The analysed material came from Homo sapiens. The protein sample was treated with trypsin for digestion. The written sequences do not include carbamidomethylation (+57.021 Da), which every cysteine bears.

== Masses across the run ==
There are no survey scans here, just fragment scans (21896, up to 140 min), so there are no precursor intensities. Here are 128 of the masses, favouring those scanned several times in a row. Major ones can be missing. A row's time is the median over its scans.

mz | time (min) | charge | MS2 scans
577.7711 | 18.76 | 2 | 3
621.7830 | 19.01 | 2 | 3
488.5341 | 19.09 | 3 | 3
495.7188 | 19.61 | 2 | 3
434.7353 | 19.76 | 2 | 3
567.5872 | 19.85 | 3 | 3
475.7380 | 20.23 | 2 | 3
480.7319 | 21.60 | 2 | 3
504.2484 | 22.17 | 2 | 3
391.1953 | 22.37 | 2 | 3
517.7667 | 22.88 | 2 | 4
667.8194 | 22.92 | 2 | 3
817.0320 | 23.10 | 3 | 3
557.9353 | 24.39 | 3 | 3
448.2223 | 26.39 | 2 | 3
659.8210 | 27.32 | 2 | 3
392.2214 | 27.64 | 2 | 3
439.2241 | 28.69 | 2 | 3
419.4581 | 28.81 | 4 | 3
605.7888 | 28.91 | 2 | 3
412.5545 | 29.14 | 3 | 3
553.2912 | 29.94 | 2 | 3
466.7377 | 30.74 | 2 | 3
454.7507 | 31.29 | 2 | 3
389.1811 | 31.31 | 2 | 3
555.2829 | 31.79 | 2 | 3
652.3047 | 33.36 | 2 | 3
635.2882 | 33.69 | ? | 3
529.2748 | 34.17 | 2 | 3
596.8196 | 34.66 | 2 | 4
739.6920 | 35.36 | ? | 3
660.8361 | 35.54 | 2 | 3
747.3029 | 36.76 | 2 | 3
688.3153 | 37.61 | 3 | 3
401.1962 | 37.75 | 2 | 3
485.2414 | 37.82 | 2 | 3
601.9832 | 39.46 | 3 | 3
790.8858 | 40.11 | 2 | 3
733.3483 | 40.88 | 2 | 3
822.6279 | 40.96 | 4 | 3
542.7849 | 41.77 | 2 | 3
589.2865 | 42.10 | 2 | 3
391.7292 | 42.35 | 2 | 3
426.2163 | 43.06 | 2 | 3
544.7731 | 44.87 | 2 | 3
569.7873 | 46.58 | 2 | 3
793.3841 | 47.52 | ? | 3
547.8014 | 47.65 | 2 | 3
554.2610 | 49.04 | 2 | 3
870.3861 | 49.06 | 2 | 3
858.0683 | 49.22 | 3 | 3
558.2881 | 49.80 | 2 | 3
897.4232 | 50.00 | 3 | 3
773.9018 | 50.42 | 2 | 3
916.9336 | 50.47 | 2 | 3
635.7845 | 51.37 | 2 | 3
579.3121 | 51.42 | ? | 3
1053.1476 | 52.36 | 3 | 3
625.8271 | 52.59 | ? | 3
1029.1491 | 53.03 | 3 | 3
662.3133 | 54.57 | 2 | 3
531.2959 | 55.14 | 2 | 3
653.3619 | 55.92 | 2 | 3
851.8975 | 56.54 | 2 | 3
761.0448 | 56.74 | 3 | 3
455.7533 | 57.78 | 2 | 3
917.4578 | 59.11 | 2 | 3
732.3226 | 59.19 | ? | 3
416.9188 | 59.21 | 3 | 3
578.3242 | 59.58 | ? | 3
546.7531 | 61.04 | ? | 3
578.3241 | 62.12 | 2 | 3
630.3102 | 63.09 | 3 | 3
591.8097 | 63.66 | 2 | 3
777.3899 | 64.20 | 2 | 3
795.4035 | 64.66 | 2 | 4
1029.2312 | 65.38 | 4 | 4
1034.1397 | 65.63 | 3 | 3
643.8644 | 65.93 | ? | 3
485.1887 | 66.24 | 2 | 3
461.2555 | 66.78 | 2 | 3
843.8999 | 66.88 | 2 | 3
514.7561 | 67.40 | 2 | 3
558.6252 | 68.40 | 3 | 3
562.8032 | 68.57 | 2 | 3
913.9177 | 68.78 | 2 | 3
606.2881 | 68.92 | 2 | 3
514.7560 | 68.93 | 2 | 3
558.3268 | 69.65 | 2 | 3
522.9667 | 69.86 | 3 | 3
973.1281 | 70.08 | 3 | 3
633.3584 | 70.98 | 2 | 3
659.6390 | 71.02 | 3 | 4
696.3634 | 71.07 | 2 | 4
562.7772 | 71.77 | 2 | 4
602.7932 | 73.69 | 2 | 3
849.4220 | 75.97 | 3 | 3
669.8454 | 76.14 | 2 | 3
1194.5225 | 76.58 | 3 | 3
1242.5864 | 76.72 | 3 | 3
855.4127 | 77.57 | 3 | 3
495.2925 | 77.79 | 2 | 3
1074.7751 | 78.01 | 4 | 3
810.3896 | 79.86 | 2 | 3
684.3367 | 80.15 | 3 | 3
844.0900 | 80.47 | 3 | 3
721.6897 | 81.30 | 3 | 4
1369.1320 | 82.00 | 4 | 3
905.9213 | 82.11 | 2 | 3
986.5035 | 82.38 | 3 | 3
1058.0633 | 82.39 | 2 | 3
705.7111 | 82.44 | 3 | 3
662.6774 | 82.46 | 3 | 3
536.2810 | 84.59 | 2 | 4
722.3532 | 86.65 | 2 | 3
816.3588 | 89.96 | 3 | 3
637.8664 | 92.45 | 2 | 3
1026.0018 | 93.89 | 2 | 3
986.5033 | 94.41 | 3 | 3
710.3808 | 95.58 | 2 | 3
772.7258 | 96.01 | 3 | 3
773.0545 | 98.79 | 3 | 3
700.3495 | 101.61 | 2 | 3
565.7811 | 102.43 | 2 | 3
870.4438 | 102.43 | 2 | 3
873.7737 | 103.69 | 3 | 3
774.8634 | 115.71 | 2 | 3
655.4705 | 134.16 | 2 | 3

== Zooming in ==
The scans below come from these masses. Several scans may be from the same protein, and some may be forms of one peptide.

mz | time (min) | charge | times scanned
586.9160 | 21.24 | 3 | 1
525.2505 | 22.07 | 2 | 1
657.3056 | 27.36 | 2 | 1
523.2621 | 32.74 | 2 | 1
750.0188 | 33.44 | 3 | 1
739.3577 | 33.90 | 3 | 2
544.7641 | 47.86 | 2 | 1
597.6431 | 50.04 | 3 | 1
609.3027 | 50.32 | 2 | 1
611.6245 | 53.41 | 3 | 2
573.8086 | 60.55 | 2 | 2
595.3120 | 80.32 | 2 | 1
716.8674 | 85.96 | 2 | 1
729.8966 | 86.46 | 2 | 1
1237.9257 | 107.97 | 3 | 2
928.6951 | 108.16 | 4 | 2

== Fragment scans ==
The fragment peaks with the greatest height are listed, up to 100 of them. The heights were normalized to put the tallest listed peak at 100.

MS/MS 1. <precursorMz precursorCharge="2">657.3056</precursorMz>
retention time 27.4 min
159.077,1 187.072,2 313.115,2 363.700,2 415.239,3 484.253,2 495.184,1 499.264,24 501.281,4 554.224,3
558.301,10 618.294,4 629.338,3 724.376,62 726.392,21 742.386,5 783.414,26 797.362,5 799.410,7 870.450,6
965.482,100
ID: GESGP(ox)SGPAGPTGAR, moderate
Fragment matches: 965.482 [y11-H2O], 783.414 [y9], 726.392 [y8], 558.301 [y6], 870.450 [y10], 501.281 [y5], 629.338 [y7], 187.072 [b2], 484.253 [y5-NH3], 313.115 [b4-H2O], 363.700 [y8^2], 159.077 [a2]

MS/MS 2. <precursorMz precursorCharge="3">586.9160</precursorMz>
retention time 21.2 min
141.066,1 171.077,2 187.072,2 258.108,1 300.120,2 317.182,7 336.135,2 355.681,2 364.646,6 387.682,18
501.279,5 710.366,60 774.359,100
ID: GEP(ox)GSP(ox)GENGAP(ox)GQM(ox)GPR, very low; alternatively GEP(ox)GSP(ox)GENGAP(ox)GQMGP(ox)R, very low
Localization is not certain.
Fragment matches for the leading candidate: 774.359 [y7], 387.682 [y7^2], 171.077 [internal P(ox)G], 300.120 [b3], 187.072 [b2], 355.681 [y7-CH4SO^2], 258.108 [internal P(ox)GS]

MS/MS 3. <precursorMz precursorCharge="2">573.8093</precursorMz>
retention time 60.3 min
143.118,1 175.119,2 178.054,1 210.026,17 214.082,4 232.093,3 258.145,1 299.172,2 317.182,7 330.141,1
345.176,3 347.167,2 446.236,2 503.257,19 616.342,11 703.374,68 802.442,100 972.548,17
ID: SSGIVSLGVGDR, very high
Fragment matches: 802.442 [y8], 703.374 [y7], 503.257 [y5], 972.548 [y10], 616.342 [y6], 317.182 [a4], 214.082 [b3-H2O], 345.176 [b4], 232.093 [b3], 175.119 [y1], 446.236 [y4], 347.167 [y3], 330.141 [y3-NH3], 258.145 [internal SGI]

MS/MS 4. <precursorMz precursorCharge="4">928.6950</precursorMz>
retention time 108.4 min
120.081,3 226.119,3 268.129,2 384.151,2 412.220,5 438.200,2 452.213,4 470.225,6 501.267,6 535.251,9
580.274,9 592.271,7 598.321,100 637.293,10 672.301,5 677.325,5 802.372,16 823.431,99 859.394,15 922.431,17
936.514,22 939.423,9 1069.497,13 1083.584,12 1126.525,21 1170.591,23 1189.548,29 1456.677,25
ID: TGDAGPVGPP(ox)GP(ox)PGP(ox)PGP(ox)PGPPSAGFDFSFLPQPPQEK, very low
Fragment matches: 598.321 [y5], 823.431 [y7], 1189.548 [b14], 1456.677 [b17], 936.514 [y8], 922.431 [b11], 1083.584 [y9], 637.293 [b8-H2O], 580.274 [b7-H2O], 535.251 [internal PP(ox)GP(ox)PG], 501.267 [y4], 412.220 [y7^2], 677.325 [internal PQPPQE], 452.213 [internal PPQE], 120.081 [F immonium], 226.119 [internal PQ], 438.200 [internal P(ox)GP(ox)PG], 384.151 [b5-H2O], 268.129 [internal GPP(ox)]

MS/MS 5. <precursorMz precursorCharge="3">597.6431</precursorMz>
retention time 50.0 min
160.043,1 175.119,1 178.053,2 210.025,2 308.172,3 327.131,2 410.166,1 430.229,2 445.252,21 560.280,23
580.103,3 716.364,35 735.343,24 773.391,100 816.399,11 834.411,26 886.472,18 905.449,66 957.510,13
ID: AVHPGGDTVAIGGVDGNVR, very high
Fragment matches: 773.391 [y8], 905.449 [b10], 716.364 [y7], 834.411 [b9], 735.343 [b8], 560.280 [y5], 445.252 [y4], 886.472 [y9], 957.510 [y10], 816.399 [b9-H2O], 308.172 [b3], 327.131 [internal PGGD], 175.119 [y1]

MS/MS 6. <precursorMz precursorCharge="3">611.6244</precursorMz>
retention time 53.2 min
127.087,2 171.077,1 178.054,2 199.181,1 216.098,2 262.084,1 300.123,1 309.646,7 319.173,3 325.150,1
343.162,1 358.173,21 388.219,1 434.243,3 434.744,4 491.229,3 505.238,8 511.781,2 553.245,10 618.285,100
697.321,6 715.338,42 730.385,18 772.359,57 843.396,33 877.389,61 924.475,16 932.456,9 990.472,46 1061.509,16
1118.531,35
ID: GPP(ox)GPMGPP(ox)GLAGPP(ox)GESGR, low; alternatively GP(ox)PGPMGPP(ox)GLAGPP(ox)GESGR, very low
Localization is not certain.
Fragment matches for the leading candidate: 618.285 [y6], 877.389 [b10], 772.359 [y8], 990.472 [b11], 715.338 [y7], 1118.531 [b13], 843.396 [y9], 358.173 [y7^2], 1061.509 [b12], 553.245 [b6], 505.238 [y5], 309.646 [y6^2], 697.321 [y7-H2O], 319.173 [y3], 127.087 [a2], 216.098 [y4-NH3^2], 325.150 [b4], 171.077 [internal P(ox)G]

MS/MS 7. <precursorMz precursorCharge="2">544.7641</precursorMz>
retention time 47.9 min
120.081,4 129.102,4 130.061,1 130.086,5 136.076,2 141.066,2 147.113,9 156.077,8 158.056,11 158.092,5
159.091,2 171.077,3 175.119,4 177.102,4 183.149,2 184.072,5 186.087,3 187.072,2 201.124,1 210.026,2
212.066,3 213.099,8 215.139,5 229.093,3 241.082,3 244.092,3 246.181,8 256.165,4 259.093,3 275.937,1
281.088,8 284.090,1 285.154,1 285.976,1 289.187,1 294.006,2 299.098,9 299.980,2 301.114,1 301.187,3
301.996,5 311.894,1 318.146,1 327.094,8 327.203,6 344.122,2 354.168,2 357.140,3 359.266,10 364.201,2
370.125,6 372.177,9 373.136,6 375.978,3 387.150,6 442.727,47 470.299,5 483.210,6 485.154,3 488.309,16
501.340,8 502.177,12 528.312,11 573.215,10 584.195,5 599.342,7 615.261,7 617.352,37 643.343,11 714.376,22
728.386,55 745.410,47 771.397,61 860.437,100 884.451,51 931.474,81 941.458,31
ID: (carb)-NADQEELVK, high
Fragment matches: 860.437 [y7], 931.474 [y8], 728.386 [y6-NH3], 745.410 [y6], 617.352 [y5], 488.309 [y4], 502.177 [internal DQEE], 158.056 [b1], 359.266 [y3], 372.177 [internal EEL], 147.113 [y1], 246.181 [y2], 327.094 [b3-NH3], 599.342 [y5-H2O], 387.150 [internal QEE], 373.136 [internal DQE], 470.299 [y4-H2O], 584.195 [b5-NH3], 130.086 [y1-NH3], 129.102 [y1-H2O], 244.092 [internal DQ], 229.093 [b2], 241.082 [internal EE-H2O], 212.066 [b2-NH3], 259.093 [internal EE], 344.122 [b3], 364.201 [y6-H2O^2], 354.168 [internal EEL-H2O], 187.072 [internal AD], 130.061 [a1]

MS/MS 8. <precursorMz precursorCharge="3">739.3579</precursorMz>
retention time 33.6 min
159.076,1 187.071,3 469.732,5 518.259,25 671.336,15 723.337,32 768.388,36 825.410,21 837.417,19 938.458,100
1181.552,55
ID: GETGPAGRP(ox)GEVGPP(ox)GPP(ox)GPAGEK, very low
Fragment matches: 938.458 [y10], 1181.552 [b13], 768.388 [y8], 518.259 [y11^2], 825.410 [y9], 671.336 [y7], 469.732 [y10^2], 187.071 [b2], 159.076 [a2]

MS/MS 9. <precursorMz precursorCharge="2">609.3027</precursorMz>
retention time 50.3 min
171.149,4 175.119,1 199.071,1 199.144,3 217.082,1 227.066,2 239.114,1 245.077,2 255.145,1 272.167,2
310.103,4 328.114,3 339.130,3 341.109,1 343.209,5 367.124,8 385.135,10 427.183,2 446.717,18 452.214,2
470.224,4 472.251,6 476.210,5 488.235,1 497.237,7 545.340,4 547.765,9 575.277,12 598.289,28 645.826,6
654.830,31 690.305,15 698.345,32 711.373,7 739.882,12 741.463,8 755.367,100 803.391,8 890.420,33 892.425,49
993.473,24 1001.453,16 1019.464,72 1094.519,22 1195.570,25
ID: VVESLDVGQ(deam)DR, high
Fragment matches: 1019.464 [y9], 890.420 [y8], 1001.453 [y9-H2O], 690.305 [y6], 575.277 [y5], 803.391 [y7], 476.210 [y4], 171.149 [a2], 199.144 [b2], 175.119 [y1]

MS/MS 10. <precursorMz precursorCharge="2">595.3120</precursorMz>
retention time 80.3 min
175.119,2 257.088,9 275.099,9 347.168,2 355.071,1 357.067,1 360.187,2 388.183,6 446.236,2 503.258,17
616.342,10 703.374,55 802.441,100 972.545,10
Compared with scan 3, the neutral mass is about 43.01 Da heavier. Shared peaks include that scan's y1, y3, y4, y5, y6, y7, y8 and y10. Shifted by that mass: that scan's b3 to 275.099, b4 to 388.183.
ID: (carb)-SSGIVSLGVGDR, high
Fragment matches: 802.441 [y8], 703.374 [y7], 503.258 [y5], 616.342 [y6], 972.545 [y10], 275.099 [b3], 257.088 [b3-H2O], 388.183 [b4], 360.187 [a4], 347.168 [y3], 446.236 [y4], 175.119 [y1]

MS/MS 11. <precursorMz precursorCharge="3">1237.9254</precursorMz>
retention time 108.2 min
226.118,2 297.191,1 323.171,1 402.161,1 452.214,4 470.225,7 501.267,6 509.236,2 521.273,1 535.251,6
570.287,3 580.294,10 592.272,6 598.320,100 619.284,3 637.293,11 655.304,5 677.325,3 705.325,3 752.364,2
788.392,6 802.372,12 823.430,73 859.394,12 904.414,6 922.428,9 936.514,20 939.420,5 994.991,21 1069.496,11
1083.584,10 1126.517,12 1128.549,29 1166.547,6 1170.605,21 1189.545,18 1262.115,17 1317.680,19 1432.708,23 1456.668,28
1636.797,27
ID: TGDAGPVGPP(ox)GPP(ox)GP(ox)PGP(ox)PGPPSAGFDFSFLPQPPQEK, very low; alternatively TGDAGPVGPP(ox)GP(ox)PGPP(ox)GP(ox)PGPPSAGFDFSFLPQPPQEK, very low; alternatively TGDAGPVGPP(ox)GP(ox)PGP(ox)PGPP(ox)GPPSAGFDFSFLPQPPQEK, very low
Localization is not certain.
Fragment matches for the leading candidate: 598.320 [y5], 823.430 [y7], 1128.549 [y21^2], 1456.668 [b17], 1636.797 [y14], 1432.708 [y12], 994.991 [y18^2], 1170.605 [y10], 936.514 [y8], 1317.680 [y11], 1189.545 [b14], 1262.115 [y24^2], 637.293 [b8-H2O], 1083.584 [y9], 922.428 [b11], 535.251 [internal PP(ox)GPP(ox)G], 501.267 [y4], 904.414 [b11-H2O], 655.304 [b8], 452.214 [internal PPQE], 677.325 [internal PQPPQE], 752.364 [b9], 226.118 [internal PQ], 402.161 [b5], 323.171 [internal PQP], 521.273 [internal PVGPP(ox)G]

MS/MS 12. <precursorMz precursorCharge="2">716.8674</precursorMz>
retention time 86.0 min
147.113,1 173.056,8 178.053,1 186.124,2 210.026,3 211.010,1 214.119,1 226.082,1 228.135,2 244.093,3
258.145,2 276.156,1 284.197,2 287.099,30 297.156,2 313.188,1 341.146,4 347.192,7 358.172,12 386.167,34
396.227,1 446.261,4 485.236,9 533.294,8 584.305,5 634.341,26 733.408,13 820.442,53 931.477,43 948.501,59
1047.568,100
ID: (carb)-ENVVQSVTSVAEK, high
Fragment matches: 1047.568 [y10], 948.501 [y9], 820.442 [y8], 931.477 [y9-NH3], 386.167 [b3], 287.099 [b2], 634.341 [y6], 733.408 [y7], 358.172 [a3], 485.236 [b4], 173.056 [b1], 533.294 [y5], 347.192 [y3], 446.261 [y4], 186.124 [internal NV-CO], 228.135 [internal VQ], 258.145 [y2-H2O], 214.119 [internal NV], 147.113 [y1], 313.188 [internal NVV], 276.156 [y2]

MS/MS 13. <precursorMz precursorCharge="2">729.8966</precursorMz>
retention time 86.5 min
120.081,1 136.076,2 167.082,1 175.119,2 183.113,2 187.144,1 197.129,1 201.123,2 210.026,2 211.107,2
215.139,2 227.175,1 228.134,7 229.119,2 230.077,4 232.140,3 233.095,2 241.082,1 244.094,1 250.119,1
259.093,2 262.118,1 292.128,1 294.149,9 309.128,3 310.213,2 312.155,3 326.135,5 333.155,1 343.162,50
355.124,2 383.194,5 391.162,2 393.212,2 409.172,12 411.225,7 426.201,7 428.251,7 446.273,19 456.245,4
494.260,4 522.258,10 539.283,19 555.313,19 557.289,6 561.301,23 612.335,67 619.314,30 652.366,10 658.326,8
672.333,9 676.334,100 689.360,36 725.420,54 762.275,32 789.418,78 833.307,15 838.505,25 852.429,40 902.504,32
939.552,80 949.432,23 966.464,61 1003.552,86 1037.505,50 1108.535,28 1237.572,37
ID: LNN(deam)ITIIGPLDM(ox)K, low; alternatively LN(deam)NITIIGPLDM(ox)K, low
Localization is not certain.
Fragment matches for the leading candidate: 676.334 [y6], 1003.552 [y9], 939.552 [y9-CH4SO], 789.418 [y7], 612.335 [y6-CH4SO], 725.420 [y7-CH4SO], 343.162 [b3], 902.504 [y8], 619.314 [y5], 838.505 [y8-CH4SO], 555.313 [y5-CH4SO], 539.283 [b5-H2O], 409.172 [y3], 522.258 [y4], 652.366 [b6-H2O], 294.149 [y2], 658.326 [y6-H2O], 228.134 [b2], 428.251 [a4], 557.289 [b5], 326.135 [b3-NH3], 383.194 [internal GPLD], 456.245 [b4], 230.077 [internal NN(deam)], 229.119 [internal N(deam)I], 391.162 [y3-H2O], 215.139 [internal IT], 211.107 [b2-NH3], 201.123 [internal N(deam)I-CO], 197.129 [internal IT-H2O], 227.175 [internal II], 187.144 [internal IT-CO]

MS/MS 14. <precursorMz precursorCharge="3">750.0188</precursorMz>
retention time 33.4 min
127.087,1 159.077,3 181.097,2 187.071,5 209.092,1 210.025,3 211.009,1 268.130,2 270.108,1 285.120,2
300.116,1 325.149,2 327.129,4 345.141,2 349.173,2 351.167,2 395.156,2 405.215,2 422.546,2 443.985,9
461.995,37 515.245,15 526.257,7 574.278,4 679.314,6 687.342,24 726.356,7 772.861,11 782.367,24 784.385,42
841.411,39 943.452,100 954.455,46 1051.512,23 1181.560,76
ID: GETGPAGRP(ox)GEVGP(ox)P(ox)GPP(ox)GP(ox)AGEK, very low; alternatively GETGP(ox)AGRP(ox)GEVGPP(ox)GPP(ox)GP(ox)AGEK, very low
Localization is not certain.
Fragment matches for the leading candidate: 943.452 [y20-H2O^2], 1181.560 [b13], 954.455 [y10], 784.385 [y8], 841.411 [y9], 772.861 [b17-NH3^2], 726.356 [b8], 187.071 [b2], 327.129 [b4-H2O], 574.278 [y6], 159.077 [a2], 345.141 [b4], 268.130 [internal P(ox)GP], 325.149 [internal GPP(ox)G], 270.108 [b3-H2O]

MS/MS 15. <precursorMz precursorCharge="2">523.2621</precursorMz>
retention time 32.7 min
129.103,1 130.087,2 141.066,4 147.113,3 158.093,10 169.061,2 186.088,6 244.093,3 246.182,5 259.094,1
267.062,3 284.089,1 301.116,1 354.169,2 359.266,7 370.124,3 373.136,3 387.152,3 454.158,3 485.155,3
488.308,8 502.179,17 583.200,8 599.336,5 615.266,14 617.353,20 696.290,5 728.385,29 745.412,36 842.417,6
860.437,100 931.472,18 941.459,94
Against scan 7, this peptide measures about 43.00 Da lighter. Recurring here: scan 7's y1, y2, y3, y4, y5, y6, y7 and y8. Shifted by that mass: that scan's b2 to 186.088, b3 to 301.116.
ID: NADQEELVK, very high
Fragment matches: 860.437 [y7], 745.412 [y6], 728.385 [y6-NH3], 617.353 [y5], 931.472 [y8], 502.179 [internal DQEE], 158.093 [a2], 488.308 [y4], 359.266 [y3], 186.088 [b2], 599.336 [y5-H2O], 246.182 [y2], 373.136 [internal DQE], 147.113 [y1], 387.152 [internal QEE], 244.093 [internal DQ], 169.061 [b2-NH3], 130.087 [y1-NH3], 259.094 [internal EE], 284.089 [b3-NH3], 301.116 [b3], 129.103 [y1-H2O]

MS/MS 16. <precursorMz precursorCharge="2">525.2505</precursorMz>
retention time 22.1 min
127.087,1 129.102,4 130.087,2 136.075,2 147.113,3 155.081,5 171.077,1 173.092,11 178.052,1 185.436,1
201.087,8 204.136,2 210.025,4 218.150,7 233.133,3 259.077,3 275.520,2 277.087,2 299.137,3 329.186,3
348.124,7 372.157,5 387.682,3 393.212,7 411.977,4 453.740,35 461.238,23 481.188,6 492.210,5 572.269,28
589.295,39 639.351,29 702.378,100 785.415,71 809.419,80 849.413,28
ID: AEM(ox)LQNEAK, very high
Fragment matches: 702.378 [y6], 785.415 [y7-CH4SO], 589.295 [y5], 572.269 [y5-NH3], 849.413 [y7], 461.238 [y4], 173.092 [a2], 201.087 [b2], 218.150 [y2], 348.124 [b3], 129.102 [y1-H2O], 259.077 [internal EM(ox)-H2O], 329.186 [y3-H2O], 147.113 [y1], 277.087 [internal EM(ox)], 130.087 [y1-NH3]

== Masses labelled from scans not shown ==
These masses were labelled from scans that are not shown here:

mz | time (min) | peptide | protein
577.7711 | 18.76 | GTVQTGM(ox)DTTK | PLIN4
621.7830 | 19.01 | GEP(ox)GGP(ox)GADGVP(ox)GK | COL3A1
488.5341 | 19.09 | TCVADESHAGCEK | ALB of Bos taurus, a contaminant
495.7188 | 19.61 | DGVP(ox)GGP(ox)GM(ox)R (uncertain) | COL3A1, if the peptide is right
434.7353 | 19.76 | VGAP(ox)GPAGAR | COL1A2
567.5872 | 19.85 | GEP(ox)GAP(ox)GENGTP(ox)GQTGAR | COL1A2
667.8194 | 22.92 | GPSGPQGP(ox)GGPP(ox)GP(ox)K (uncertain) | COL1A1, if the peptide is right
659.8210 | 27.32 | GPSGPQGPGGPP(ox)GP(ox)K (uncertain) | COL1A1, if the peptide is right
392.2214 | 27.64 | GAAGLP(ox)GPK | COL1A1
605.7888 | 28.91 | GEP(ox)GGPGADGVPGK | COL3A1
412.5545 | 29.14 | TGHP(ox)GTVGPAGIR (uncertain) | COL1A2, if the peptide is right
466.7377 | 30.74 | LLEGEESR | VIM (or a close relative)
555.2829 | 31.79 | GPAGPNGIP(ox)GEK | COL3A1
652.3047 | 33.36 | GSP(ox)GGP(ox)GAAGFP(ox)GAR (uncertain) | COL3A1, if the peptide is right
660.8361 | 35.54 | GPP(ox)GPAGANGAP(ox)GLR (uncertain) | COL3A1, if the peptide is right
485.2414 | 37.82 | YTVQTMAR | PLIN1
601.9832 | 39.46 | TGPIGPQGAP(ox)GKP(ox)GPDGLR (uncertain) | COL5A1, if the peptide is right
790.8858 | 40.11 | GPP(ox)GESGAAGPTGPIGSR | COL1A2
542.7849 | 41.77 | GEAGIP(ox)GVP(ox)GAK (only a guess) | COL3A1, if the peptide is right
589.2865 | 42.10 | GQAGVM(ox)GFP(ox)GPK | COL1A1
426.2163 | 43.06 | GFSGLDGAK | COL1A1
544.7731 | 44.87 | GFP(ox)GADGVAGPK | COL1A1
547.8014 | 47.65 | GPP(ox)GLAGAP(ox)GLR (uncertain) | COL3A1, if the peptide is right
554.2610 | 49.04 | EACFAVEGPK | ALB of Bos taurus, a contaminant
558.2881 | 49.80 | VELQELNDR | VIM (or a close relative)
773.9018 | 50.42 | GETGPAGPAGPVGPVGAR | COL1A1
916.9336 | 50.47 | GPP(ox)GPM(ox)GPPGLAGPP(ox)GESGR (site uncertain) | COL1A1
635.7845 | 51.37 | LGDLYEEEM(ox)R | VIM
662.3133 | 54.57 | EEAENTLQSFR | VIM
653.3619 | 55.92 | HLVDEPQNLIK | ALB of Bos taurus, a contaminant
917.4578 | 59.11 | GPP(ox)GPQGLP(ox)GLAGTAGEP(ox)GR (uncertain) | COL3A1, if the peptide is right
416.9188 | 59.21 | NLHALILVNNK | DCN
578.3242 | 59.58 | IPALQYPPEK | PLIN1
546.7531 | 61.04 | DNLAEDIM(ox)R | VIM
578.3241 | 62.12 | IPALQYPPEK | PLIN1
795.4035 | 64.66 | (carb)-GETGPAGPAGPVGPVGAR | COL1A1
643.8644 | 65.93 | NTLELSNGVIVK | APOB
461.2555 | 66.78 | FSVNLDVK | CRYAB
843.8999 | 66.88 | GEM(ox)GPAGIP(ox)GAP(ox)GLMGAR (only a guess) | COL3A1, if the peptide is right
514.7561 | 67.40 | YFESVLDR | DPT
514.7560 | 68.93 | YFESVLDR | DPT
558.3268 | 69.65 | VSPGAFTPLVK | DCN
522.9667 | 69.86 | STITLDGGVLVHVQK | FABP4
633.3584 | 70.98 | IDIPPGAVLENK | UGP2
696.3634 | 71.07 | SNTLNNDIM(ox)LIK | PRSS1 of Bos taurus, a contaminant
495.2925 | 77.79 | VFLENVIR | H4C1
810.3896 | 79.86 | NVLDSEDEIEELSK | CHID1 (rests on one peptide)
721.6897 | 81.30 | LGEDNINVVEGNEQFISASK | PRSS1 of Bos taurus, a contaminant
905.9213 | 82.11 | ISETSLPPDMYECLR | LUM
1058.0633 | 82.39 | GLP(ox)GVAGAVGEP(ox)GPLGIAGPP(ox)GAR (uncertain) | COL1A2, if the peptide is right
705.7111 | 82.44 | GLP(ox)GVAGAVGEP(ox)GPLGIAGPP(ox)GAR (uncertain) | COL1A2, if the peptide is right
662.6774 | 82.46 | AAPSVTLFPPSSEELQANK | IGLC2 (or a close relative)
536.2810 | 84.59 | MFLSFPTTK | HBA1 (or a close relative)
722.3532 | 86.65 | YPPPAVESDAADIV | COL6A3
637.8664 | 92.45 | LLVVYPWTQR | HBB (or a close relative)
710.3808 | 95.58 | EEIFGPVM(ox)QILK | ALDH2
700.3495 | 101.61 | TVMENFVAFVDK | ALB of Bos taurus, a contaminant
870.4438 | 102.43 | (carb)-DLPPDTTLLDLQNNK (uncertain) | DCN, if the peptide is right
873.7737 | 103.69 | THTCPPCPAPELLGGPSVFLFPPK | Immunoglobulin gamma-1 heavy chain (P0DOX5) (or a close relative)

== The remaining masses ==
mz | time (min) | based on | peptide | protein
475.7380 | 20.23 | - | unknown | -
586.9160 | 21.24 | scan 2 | GEP(ox)GSP(ox)GENGAP(ox)GQM(ox)GPR (only a guess) | COL1A1, if the peptide is right
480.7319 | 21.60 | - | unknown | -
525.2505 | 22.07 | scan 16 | AEM(ox)LQNEAK | LAMB1
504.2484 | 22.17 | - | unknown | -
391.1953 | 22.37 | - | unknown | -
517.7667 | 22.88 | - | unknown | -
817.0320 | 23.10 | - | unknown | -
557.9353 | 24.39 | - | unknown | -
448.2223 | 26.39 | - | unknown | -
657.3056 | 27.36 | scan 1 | GESGP(ox)SGPAGPTGAR (uncertain) | COL1A1, if the peptide is right
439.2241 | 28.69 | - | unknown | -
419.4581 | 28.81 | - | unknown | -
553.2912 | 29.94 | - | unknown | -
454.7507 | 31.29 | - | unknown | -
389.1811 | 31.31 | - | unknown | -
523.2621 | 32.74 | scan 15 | NADQEELVK | COL6A3
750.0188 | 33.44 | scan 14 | GETGPAGRP(ox)GEVGP(ox)P(ox)GPP(ox)GP(ox)AGEK (only a guess) | COL1A1, if the peptide is right
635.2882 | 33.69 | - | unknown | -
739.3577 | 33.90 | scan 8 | GETGPAGRP(ox)GEVGPP(ox)GPP(ox)GPAGEK (only a guess) | COL1A1, if the peptide is right
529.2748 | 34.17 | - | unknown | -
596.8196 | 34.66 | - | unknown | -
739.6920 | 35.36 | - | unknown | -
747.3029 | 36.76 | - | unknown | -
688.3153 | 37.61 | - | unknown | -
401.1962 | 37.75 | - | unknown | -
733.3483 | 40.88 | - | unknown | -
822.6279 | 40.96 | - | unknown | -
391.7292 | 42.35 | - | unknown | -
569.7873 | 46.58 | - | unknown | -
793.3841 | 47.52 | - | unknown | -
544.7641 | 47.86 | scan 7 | (carb)-NADQEELVK | COL6A3
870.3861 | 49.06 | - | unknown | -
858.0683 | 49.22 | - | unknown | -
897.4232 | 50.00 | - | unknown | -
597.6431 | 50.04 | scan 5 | AVHPGGDTVAIGGVDGNVR | WDR1
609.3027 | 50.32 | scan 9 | VVESLDVGQ(deam)DR | COL6A3
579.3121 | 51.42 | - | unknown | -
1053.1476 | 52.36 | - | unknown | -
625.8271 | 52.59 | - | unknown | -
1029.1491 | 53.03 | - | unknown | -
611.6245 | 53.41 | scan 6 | GPP(ox)GPMGPP(ox)GLAGPP(ox)GESGR (only a guess) | COL1A1, if the peptide is right
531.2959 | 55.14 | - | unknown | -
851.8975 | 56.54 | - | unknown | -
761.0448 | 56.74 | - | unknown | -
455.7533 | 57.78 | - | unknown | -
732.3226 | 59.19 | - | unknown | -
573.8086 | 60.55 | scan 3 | SSGIVSLGVGDR | COL6A3
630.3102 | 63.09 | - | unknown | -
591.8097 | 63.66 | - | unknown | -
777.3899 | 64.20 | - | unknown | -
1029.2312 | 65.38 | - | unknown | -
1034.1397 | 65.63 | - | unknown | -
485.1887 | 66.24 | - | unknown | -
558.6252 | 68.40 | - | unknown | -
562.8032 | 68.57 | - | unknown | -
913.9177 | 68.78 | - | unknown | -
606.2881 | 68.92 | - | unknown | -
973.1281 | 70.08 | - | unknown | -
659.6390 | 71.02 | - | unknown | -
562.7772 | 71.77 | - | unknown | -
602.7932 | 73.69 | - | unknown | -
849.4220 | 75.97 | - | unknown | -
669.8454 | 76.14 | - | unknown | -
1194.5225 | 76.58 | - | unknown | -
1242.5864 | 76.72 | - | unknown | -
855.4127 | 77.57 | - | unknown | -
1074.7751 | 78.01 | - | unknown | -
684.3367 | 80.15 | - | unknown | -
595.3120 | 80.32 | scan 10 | (carb)-SSGIVSLGVGDR | COL6A3
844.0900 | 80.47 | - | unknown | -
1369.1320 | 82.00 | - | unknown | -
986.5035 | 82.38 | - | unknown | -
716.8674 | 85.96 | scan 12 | (carb)-ENVVQSVTSVAEK | SNCG
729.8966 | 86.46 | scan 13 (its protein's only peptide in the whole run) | LNN(deam)ITIIGPLDM(ox)K (site uncertain) | TMEM106B (rests on one peptide)
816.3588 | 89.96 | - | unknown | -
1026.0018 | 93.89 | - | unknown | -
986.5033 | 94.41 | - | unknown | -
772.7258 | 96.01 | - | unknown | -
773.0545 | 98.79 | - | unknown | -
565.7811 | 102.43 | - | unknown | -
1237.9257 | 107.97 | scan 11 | TGDAGPVGPP(ox)GPP(ox)GP(ox)PGP(ox)PGPPSAGFDFSFLPQPPQEK (only a guess) | COL1A1, if the peptide is right
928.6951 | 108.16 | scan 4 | TGDAGPVGPP(ox)GP(ox)PGP(ox)PGP(ox)PGPPSAGFDFSFLPQPPQEK (only a guess) | COL1A1, if the peptide is right
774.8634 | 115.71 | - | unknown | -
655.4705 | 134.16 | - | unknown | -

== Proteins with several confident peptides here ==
- Scans 3, 7, 9, 10 and 15: 3 peptides of Collagen alpha-3(VI) chain (COL6A3, P12111). These scans cover residues 1054-1064, 1372-1380 and 1565-1576 of its 3177 residues.